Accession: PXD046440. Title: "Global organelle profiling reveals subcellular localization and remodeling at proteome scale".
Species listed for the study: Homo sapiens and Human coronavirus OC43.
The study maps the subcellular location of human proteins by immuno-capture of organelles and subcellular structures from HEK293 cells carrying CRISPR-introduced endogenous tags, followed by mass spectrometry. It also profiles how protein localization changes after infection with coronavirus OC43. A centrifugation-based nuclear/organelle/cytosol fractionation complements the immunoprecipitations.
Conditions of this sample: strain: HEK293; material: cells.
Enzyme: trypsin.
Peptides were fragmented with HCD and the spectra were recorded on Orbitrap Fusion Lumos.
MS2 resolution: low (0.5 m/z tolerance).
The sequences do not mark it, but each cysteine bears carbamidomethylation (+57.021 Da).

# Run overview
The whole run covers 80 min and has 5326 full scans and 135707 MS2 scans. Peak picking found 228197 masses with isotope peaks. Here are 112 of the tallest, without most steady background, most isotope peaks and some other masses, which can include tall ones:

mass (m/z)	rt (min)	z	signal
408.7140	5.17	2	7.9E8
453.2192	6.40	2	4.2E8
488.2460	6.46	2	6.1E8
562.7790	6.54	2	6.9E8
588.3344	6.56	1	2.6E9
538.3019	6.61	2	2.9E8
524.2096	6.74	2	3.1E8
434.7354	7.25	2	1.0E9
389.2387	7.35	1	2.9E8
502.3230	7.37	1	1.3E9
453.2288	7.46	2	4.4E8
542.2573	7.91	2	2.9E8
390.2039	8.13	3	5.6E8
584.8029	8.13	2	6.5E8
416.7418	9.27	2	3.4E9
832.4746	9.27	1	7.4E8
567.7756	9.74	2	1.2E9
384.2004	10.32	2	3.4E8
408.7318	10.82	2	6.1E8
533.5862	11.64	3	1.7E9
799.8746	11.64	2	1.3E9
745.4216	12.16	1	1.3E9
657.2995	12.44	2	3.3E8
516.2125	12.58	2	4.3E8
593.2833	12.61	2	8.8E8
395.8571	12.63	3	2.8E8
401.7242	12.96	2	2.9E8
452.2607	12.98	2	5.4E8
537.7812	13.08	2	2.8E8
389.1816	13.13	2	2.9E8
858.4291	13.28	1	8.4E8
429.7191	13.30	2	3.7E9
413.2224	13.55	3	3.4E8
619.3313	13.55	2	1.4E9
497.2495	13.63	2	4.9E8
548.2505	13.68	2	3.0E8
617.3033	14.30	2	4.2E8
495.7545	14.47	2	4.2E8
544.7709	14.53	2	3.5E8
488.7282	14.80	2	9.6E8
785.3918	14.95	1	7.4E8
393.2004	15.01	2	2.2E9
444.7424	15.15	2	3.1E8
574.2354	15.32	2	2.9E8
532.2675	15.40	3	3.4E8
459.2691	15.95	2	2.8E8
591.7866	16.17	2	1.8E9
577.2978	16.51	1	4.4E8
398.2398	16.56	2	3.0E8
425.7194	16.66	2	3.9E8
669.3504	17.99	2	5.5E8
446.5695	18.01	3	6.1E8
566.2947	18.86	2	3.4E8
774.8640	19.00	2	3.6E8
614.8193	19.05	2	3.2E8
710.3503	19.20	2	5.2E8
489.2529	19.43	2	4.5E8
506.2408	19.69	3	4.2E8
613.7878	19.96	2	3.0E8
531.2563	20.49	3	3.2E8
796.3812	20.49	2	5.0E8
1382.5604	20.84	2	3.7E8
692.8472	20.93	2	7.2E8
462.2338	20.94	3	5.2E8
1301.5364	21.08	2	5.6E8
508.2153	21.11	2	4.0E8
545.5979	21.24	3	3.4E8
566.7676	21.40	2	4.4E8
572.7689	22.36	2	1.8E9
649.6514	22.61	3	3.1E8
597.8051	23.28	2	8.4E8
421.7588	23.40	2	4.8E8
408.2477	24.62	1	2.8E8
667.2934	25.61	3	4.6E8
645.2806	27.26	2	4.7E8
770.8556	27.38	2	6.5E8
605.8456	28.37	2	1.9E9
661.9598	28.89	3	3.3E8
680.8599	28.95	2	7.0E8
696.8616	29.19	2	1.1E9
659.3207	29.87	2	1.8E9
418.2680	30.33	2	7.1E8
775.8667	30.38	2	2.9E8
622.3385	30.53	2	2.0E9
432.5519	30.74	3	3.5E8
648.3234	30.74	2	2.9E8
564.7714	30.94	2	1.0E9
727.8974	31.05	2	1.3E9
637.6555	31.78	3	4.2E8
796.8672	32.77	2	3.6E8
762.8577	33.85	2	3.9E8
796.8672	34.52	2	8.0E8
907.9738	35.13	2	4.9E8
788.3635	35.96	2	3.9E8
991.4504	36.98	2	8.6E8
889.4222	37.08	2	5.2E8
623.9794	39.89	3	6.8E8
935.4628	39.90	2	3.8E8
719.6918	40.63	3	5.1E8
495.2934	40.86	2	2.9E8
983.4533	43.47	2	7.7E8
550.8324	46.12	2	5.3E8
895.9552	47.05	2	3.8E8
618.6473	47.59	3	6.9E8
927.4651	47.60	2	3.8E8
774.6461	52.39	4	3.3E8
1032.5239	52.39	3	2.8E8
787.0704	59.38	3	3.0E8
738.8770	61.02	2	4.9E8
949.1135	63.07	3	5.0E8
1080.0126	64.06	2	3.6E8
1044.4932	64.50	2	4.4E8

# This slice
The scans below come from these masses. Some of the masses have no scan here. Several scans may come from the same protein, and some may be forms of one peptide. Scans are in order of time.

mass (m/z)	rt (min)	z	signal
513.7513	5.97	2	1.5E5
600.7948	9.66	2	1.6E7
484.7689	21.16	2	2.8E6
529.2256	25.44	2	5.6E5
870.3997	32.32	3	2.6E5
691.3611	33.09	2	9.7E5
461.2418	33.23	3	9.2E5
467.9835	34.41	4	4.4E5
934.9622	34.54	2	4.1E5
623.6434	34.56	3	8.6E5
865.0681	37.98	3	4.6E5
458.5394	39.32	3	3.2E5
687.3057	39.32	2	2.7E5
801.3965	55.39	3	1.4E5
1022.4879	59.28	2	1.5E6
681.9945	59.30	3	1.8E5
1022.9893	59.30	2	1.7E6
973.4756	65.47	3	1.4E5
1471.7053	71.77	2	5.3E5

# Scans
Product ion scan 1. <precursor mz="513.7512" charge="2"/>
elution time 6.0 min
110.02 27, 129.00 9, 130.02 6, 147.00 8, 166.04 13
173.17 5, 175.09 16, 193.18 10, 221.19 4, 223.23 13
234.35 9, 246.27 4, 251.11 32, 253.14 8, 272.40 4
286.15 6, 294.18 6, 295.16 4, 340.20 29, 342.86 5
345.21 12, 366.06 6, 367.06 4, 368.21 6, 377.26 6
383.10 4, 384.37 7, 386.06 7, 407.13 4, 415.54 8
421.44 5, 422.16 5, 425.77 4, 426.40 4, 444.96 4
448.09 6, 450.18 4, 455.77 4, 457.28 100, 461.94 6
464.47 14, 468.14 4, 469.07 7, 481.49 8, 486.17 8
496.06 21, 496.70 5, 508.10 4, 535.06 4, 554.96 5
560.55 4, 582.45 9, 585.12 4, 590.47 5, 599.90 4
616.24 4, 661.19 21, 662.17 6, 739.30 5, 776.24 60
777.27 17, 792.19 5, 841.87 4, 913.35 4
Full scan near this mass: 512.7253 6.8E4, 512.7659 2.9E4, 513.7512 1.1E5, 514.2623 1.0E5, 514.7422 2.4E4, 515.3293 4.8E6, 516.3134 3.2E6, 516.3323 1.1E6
Candidates, best first:
1) LHDSNDGLR - 99%
Source protein: Ras and EF-hand domain-containing protein (RASEF, Q8IZ41)
Annotated peaks:
y8 2+ 457.28
y7 776.24
b2 251.11
immonium H 110.02
y6 661.19
y7 iso1 777.27
y1 175.09
a2 223.23
y3 345.21
y6 iso1 662.17
b3 366.06
b7 739.30
y8 913.35

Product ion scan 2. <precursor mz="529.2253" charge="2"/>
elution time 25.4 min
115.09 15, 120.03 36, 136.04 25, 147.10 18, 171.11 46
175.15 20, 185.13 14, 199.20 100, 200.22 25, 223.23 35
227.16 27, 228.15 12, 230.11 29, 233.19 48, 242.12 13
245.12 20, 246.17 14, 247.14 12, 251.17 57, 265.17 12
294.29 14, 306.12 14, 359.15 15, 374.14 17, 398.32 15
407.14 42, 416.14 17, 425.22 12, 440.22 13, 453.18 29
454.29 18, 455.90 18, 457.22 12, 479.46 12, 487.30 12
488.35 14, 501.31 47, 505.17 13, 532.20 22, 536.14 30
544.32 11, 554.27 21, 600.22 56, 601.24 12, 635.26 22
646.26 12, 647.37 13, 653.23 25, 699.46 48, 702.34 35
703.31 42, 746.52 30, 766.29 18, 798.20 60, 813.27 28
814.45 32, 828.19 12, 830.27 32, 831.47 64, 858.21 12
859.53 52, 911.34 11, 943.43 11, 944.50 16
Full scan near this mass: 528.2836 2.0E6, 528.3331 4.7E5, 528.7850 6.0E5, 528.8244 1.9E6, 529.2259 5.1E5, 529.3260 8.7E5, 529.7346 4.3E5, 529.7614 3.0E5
Candidates, best first:
1) GGDEVM[Oxidation]FMR - 90%
Source protein: Translocation protein SEC63 homolog (SEC63, Q9UGP8)
Annotated peaks:
y4 600.22
y5 699.46
immonium F 120.03
y3 453.18
b3 230.11
y1 175.15
b2 115.09
b4 359.15
y2 306.12
b5-H2O 440.22
y4 iso1 601.24
y6 828.19
y7 943.43

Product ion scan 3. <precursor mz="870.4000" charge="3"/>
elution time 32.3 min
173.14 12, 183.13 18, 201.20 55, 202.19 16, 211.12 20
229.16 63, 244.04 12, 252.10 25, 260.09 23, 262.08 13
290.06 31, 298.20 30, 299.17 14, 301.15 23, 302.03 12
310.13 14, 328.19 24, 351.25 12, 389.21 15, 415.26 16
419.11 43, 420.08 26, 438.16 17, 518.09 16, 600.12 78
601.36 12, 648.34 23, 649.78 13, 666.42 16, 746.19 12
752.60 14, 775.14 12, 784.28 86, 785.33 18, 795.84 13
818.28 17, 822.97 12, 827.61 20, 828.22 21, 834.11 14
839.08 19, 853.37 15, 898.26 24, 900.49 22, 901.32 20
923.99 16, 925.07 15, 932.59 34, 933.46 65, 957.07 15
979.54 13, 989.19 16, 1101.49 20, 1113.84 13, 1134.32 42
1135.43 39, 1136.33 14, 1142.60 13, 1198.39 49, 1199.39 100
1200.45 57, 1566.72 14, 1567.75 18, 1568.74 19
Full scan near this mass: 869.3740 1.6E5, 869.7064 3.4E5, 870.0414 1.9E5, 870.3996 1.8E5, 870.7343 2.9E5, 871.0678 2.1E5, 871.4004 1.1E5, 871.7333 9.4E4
Candidates, best first:
1) EVVCEEPLSPATVPGM[Oxidation]HTEDNPGK - 90%
Source protein: Interferon gamma receptor 1 (IFNGR1, P15260)
Annotated peaks:
y15 2+ 784.28
b2 229.16
a2 201.20
y11 1198.39
y18 2+ 932.59
b3 328.19
y3 301.15
y10 1101.49
b2-H2O 211.12
y16 2+ or y23 3+ 827.61
y4 415.26
y15 1566.72
b3-H2O 310.13
y12 2+ 649.78
b6 or b14-H2O 2+ 746.19

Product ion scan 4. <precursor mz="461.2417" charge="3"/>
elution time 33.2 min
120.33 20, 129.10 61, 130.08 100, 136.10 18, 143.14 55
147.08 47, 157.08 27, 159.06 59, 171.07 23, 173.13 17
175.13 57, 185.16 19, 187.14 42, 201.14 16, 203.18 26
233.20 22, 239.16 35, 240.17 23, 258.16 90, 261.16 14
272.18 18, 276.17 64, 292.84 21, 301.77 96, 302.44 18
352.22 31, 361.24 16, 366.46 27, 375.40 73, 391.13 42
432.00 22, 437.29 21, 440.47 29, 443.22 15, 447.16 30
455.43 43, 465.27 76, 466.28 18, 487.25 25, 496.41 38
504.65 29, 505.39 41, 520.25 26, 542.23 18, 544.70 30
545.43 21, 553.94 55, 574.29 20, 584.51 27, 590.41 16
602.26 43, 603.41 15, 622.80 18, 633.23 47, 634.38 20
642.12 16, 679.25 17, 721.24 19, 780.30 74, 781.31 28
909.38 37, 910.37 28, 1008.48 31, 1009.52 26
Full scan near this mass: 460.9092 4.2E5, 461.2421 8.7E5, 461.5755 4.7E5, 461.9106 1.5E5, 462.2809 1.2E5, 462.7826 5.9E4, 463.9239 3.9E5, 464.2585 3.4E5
Candidates, best first:
1) HTLLHFLEDEK - 99%
Source protein: Translocation protein SEC63 homolog (SEC63, Q9UGP8)
Annotated peaks:
b5 2+ 301.77
b4 465.27
y6 780.30
b6 2+ 375.40
y2 276.17
y1-H2O 129.10
b9 2+ 553.94
y1 147.08
y5 633.23
b5 602.26
p-H2O 3+ 455.43
y3 391.13
b8 2+ 496.41
b2 239.16
b3 352.22
y6 iso1 781.31
y4 520.25
b8-H2O 2+ 487.25
b4 2+ 233.20
b7 2+ 432.00
a4 437.29
b5-H2O 2+ 292.84
y5 iso1 634.38
y10 2+ 622.80
b4 iso1 466.28
b5 iso1 603.41

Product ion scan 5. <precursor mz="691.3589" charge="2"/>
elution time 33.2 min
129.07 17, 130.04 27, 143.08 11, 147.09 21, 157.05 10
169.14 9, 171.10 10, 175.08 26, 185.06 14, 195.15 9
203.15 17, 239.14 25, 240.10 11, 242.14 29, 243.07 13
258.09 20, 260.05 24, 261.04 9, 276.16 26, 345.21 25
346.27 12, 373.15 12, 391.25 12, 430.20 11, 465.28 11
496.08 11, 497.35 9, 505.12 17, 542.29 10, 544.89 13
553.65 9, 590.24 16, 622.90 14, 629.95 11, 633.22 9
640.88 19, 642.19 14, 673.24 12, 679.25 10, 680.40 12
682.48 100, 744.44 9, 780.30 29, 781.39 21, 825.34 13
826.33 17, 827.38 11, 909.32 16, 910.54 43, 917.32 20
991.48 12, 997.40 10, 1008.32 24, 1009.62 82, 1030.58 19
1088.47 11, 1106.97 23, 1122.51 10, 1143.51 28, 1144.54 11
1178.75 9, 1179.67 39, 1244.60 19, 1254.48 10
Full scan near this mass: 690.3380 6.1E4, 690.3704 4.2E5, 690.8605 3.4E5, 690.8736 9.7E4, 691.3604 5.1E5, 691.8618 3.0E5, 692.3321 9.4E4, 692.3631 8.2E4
The same neutral mass as scan 4, in a different charge state and at about the same time. Recurring here: that scan's b2, b4, y1, y2, y3, y5, y6 and y10 2+.
Candidates, best first:
1) HTLLHFLEDEK - 99%
Source protein: Translocation protein SEC63 homolog (SEC63, Q9UGP8)
Annotated peaks:
p-H2O 2+ 682.48
y6 780.30
y9 1143.51
y1-NH3 130.04
y2 276.16
b2 239.14
y1 147.09
y7 917.32
y2-H2O 258.09
y10 1244.60
y8 1030.58
y1-H2O 129.07
y10 2+ 622.90
y3-H2O 373.15
b8 991.48
y3 391.25
b4 465.28
y9 iso1 1144.54
b9-H2O 1088.47
y5 633.22

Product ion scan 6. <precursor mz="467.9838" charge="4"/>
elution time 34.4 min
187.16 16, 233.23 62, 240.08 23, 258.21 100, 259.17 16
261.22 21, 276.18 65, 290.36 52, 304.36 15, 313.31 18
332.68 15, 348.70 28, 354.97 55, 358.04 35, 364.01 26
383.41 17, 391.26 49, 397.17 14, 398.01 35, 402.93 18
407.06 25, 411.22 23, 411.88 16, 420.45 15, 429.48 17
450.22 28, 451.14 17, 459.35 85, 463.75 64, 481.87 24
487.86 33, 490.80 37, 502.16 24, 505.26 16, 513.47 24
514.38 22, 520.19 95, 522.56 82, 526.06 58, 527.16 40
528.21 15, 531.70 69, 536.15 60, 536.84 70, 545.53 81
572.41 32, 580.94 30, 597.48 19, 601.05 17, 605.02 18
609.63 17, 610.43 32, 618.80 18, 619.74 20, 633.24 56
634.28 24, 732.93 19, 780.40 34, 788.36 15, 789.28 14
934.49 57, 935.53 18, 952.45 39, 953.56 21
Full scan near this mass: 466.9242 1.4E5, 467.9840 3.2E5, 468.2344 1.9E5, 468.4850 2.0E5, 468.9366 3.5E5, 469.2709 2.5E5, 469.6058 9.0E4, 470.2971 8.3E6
Against scan 4, the neutral mass is about 487.20 Da heavier. Recurring here: scan 4's y2, y3, y4, y5 and y6. Moved by the same mass, divided by the ion's charge: scan 4's b4 to 952.45 (b8 here), b5 2+ to 545.53 (b9 2+ here), b6 2+ to 618.80 (b10 2+ here).
Candidates, best first:
1) ESDRHTLLHFLEDEK - 99%
Source protein: Translocation protein SEC63 homolog (SEC63, Q9UGP8)
Annotated peaks:
y4 520.19
y7 2+ 459.35
b9 2+ 545.53
y2 276.18
p-H2O 4+ 463.75
y5 633.24
y3 391.26
b8 952.45
y6 780.40
y9 2+ 572.41
y14 3+ 580.94
b9 3+ or b6 2+ 364.01
y5 iso1 634.28
y12 3+ 513.47
y4-H2O 502.16
b7-H2O 2+ 411.22
b8 iso1 953.56
b5 2+ 313.31
b10 2+ 618.80
b13-H2O 2+ 788.36
b7 2+ 420.45

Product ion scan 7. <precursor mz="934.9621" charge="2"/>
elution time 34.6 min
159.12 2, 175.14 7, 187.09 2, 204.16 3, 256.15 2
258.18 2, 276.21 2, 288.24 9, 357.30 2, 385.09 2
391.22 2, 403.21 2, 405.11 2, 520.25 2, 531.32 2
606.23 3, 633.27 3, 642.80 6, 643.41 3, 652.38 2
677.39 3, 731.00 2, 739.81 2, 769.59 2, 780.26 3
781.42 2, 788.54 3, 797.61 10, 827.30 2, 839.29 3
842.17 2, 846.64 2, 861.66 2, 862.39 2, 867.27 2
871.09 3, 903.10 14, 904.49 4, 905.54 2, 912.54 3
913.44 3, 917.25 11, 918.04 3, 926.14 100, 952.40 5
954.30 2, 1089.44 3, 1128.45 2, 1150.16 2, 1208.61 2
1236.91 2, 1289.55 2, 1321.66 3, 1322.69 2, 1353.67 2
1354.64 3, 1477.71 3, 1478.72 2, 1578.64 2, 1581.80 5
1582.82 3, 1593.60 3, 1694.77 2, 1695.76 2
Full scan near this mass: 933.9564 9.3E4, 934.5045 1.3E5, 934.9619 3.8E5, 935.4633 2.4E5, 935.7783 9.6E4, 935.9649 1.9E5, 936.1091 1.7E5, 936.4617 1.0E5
Same neutral mass as scan 6, in a different charge state and at about the same time. The peaks in common include that scan's b8, y2, y4, y5 and y6.
Candidates, best first:
1) ESDRHTLLHFLEDEK - 99%
Source protein: Translocation protein SEC63 homolog (SEC63, Q9UGP8)
Annotated peaks:
p-H2O 2+ 926.14
y7 917.25
b13 2+ 797.61
b8 952.40
y5 633.27
y6 780.26
b9 1089.44
b13 1593.60
a11 1321.66
b7 839.29
a14 1694.77
y4 520.25
y2 276.21
y6 iso1 781.42

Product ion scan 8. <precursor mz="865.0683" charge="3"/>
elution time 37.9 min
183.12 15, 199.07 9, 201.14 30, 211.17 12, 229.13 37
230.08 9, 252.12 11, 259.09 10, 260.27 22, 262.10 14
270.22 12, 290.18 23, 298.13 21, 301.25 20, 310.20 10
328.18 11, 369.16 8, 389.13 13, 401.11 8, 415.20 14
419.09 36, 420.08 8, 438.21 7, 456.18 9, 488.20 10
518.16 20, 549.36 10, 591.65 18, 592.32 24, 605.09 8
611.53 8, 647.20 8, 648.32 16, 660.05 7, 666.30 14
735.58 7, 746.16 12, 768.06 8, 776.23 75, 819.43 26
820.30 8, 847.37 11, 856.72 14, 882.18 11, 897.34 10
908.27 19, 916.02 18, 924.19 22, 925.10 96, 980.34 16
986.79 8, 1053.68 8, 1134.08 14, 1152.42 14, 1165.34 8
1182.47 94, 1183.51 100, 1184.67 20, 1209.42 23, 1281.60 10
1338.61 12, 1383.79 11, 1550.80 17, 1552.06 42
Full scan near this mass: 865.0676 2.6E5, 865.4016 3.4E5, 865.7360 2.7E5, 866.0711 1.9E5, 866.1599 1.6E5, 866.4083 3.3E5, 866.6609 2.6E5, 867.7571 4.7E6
Relative to scan 3, the neutral mass is about 16.00 Da lighter. Recurring here: that scan's b2, b3, y3 and y4. Moved by the same mass, divided by the ion's charge: that scan's y11 to 1182.47, y15 to 1550.80, y15 2+ to 776.23.
Candidates, best first:
1) EVVCEEPLSPATVPGMHTEDNPGK - 90%
Source protein: Interferon gamma receptor 1 (IFNGR1, P15260)
Annotated peaks:
y22 2+ 1183.51
y11 1182.47
y15 2+ 776.23
b2 229.13
a2 201.14
y16 2+ 819.43
y3 301.25
y15 1550.80
y4 415.20
b6 or b14-H2O 2+ 746.16
b2-H2O 211.17
b3 328.18
b3-H2O 310.20
y8 897.34
b4 488.20
y12 1281.60
y20 2+ 1053.68
y11-NH3 1165.34
y19 3+ 660.05

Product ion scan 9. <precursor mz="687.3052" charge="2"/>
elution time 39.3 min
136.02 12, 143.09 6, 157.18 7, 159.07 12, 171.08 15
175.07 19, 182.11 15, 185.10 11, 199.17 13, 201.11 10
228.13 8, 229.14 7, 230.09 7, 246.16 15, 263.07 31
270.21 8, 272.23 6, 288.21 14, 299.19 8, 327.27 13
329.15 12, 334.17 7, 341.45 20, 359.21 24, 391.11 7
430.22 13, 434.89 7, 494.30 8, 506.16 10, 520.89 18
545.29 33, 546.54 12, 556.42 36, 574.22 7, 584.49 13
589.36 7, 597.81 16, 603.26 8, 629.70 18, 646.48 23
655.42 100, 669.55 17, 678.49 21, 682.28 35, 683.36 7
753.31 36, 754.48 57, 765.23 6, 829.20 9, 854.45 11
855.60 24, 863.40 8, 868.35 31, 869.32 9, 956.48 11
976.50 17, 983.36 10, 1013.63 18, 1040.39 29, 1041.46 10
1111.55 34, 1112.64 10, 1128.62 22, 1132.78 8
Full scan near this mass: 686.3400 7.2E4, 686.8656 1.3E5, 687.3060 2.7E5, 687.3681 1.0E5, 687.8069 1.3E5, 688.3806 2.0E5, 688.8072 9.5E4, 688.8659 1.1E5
Candidates, best first:
1) DM[Oxidation]AGDWHWALR - 99%
Source protein: Protein spinster homolog 1 (SPNS1, Q9H2V7)
Annotated peaks:
y9 2+ 556.42
y5 682.28
y9 1111.55
y4 545.29
b2 263.07
y6 868.35
y8 1040.39
y3 359.21
p-H2O 2+ 678.49
y1 175.07
y10 2+ 629.70
y8 2+ 520.89
y2 288.21
immonium W 159.07
b5 506.16
y8 iso1 1041.46
y9 iso1 1112.64
y7 983.36
b7 829.20
y6 iso1 869.32
y2-H2O 270.21
y6 2+ 434.89
b4 391.11
y5 iso1 683.36
y1-H2O 157.18
b3 334.17

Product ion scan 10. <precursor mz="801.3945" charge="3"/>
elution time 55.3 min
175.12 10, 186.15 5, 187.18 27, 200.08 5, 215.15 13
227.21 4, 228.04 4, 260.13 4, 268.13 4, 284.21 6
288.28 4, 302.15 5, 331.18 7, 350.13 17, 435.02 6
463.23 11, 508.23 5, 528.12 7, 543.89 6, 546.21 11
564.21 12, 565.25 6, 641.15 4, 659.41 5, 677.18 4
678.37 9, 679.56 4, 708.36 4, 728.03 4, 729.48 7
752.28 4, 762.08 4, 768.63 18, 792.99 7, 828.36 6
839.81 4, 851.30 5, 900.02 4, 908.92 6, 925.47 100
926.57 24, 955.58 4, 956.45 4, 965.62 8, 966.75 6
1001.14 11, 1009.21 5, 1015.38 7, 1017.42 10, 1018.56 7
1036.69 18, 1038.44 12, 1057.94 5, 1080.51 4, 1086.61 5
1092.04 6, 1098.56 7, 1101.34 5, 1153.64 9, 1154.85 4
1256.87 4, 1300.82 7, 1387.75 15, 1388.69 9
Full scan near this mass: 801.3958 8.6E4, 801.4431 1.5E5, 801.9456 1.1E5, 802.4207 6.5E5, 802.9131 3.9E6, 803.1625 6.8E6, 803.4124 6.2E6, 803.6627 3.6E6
Candidates, best first:
1) AMQAALDSVVCHTPLNN[Deamidated]LGFSR - 25%
2) AMQAALDSVVCHTPLN[Deamidated]NLGFSR - 15%
3) none of these - 60%
Localization is not certain.
Source protein: Trafficking protein particle complex subunit 14 (TRAPPC14, Q8WVR3), if the peptide is right
Annotated peaks for the leading candidate:
y19 2+ 1036.69
y18 2+ 1001.14
y1 175.12
y17 2+ 965.62
b3 331.18
y16 2+ 908.92

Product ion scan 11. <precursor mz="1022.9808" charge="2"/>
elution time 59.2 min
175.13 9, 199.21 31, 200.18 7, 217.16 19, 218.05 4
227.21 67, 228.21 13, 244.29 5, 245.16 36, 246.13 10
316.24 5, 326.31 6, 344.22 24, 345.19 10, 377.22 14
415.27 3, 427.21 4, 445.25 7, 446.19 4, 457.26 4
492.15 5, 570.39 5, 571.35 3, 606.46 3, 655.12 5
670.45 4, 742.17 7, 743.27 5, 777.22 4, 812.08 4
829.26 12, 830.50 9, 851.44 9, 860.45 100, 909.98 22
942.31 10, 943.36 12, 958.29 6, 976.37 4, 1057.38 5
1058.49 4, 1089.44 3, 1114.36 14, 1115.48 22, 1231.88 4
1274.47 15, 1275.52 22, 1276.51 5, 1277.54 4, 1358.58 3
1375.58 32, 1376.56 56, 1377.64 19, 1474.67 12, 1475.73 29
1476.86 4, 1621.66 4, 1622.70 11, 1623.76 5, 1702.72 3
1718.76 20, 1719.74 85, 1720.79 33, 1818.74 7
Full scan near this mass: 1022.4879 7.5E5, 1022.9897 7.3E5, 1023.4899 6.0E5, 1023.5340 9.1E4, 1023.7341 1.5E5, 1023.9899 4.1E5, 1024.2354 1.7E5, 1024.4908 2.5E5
Candidates, best first: no peptide assigned

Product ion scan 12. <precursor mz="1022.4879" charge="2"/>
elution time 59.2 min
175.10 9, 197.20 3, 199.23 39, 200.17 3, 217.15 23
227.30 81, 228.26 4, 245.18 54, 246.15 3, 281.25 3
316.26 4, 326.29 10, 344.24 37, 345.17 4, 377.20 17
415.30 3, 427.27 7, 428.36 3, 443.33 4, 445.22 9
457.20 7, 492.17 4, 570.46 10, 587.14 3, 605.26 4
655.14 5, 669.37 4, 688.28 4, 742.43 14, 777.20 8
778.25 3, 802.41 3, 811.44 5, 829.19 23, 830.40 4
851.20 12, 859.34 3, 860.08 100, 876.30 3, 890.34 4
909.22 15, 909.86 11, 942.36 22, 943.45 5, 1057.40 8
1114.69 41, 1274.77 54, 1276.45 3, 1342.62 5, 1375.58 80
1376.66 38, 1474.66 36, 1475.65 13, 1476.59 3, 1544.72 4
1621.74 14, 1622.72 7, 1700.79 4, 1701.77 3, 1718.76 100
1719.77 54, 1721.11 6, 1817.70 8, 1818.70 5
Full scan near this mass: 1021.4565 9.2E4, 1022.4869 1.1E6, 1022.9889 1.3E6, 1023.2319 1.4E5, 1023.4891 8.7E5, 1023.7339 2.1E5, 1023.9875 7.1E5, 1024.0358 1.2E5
Candidates, best first:
1) IIVPFVTCGDLSSYDSDR - 99%
Source protein: tRNA (cytidine(32)/guanosine(34)-2'-O)-methyltransferase (FTSJ1, Q9UET6)
Annotated peaks:
y15 2+ 860.08
y15 1718.76
b2 227.30
y12 1375.58
y15 iso1 1719.77
y11 1274.77
y10 1114.69
a2 199.23
y12 iso1 1376.66
y13 1474.66
y7 829.19
y8 942.36
y3 377.20
y16 2+ 909.22
y6 742.43
y14 1621.74
y13 iso1 1475.65
y15-H2O 2+ 851.20
b3 326.29
b5 570.46
y1 175.10
y9 1057.40
y16 1817.70
y14 iso1 1622.72
y5 655.14
y16 iso1 1818.70
y8 iso1 943.45
y4 492.17
y12 2+ 688.28
b6 669.37
y15-H2O 1700.79
y14-H2O 2+ 802.41

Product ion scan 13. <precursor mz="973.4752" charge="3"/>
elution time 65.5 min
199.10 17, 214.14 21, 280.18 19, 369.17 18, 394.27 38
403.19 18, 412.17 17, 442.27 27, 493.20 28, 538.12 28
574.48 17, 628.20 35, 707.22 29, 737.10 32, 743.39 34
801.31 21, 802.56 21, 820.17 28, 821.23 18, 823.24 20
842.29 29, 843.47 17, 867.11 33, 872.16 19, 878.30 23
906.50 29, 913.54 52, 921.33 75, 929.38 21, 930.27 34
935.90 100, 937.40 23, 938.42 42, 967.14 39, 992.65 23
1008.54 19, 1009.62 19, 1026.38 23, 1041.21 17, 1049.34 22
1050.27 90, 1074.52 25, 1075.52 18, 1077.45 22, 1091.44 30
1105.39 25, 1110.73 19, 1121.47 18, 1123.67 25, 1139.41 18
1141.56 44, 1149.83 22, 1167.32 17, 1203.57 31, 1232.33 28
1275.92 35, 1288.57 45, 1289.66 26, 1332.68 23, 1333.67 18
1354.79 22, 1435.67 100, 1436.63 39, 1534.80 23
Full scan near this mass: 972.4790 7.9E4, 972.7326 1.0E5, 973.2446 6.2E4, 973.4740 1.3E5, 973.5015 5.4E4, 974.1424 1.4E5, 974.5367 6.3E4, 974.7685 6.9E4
Candidates, best first:
1) LPGTSGCFPCPLNALEEHNFLFQLR selected as M+1 - 55%
2) LPGTSGCFPCPLNALEEHN[Deamidated]FLFQLR - 20%
3) LPGTSGCFPCPLN[Deamidated]ALEEHNFLFQLR - 15%
4) none of these - 10%
A deamidated peptide is hard to tell from a heavier isotope of the unmodified one.
Source protein: Trafficking protein particle complex subunit 14 (TRAPPC14, Q8WVR3)
Annotated peaks for the leading candidate:
y24 3+ 935.90
y15 2+ 921.33
b17-H2O 2+ 913.54
p-H2O 3+ 967.14
b14 2+ 737.10
y9 1203.57
b8 820.17
y8 1074.52
y10 1332.68
y7 937.40
y17 2+ or a10 1049.34
b10 1077.45
y6 823.24
y10 iso1 1333.67
b8 iso1 821.23
b20 2+ 1121.47
y8 iso1 1075.52
b4 369.17
y6 2+ 412.17

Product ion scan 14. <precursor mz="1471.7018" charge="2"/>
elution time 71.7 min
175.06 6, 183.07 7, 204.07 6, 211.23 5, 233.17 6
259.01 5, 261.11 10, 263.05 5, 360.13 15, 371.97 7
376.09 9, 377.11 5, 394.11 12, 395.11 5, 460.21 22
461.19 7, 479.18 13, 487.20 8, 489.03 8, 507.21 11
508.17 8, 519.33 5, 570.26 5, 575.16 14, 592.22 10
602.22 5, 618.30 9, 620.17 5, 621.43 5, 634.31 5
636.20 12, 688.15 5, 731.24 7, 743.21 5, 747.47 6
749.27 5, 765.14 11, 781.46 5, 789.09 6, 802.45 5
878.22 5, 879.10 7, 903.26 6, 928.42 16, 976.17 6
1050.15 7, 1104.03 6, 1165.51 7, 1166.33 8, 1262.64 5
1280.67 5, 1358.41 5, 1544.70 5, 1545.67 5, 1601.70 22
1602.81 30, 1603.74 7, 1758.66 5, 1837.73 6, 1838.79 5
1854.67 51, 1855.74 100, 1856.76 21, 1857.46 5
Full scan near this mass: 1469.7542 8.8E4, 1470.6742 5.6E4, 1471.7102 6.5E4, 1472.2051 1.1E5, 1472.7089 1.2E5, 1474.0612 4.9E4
Candidates, best first:
1) IMDFLEEPIPGVGTYDDFNTIDWVR - 99%
Source protein: H(+)/Cl(-) exchange transporter 5 (CLCN5, P51795)
Annotated peaks:
y16 1854.67
y3 460.21
y13 1601.70
y16 2+ 928.42
b3 360.13
y4 575.16
a4 479.18
b4 507.21
a5 592.22
b4-H2O 489.03
y9 1165.51
y3 iso1 461.19
b6-H2O 731.24
y16-NH3 1837.73
y1 175.06
y10 1280.67
b6 749.27
y12 iso1 1545.67
y16-NH3 iso1 1838.79
b7 878.22
b5 620.17
b5-H2O 602.22
y12 1544.70
y10-H2O 1262.64

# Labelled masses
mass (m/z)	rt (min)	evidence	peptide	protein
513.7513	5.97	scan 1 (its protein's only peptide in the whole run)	LHDSNDGLR	RASEF (rests on one peptide)
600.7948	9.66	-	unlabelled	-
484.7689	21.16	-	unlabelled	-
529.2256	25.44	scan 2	GGDEVM[Oxidation]FMR	SEC63
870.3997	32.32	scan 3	EVVCEEPLSPATVPGM[Oxidation]HTEDNPGK	IFNGR1
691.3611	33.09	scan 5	HTLLHFLEDEK	SEC63
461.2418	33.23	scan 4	HTLLHFLEDEK	SEC63
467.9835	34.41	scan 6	ESDRHTLLHFLEDEK	SEC63
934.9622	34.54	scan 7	ESDRHTLLHFLEDEK	SEC63
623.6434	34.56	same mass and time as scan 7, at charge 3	ESDRHTLLHFLEDEK	SEC63
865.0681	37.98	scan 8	EVVCEEPLSPATVPGMHTEDNPGK	IFNGR1
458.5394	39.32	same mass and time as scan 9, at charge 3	DM[Oxidation]AGDWHWALR	SPNS1
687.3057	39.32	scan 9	DM[Oxidation]AGDWHWALR	SPNS1
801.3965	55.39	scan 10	AMQAALDSVVCHTPLNN[Deamidated]LGFSR (only a guess)	TRAPPC14, if the peptide is right
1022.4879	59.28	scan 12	IIVPFVTCGDLSSYDSDR	FTSJ1
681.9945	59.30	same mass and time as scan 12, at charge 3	IIVPFVTCGDLSSYDSDR	FTSJ1
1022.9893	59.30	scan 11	unlabelled	-
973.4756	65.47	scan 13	LPGTSGCFPCPLNALEEHNFLFQLR selected as M+1 (uncertain)	TRAPPC14
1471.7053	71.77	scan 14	IMDFLEEPIPGVGTYDDFNTIDWVR	CLCN5

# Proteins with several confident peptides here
- Scans 2, 4, 5, 6 and 7: 3 peptides of Translocation protein SEC63 homolog (SEC63, Q9UGP8). These scans cover residues 136-144 and 417-431 of its 760 residues.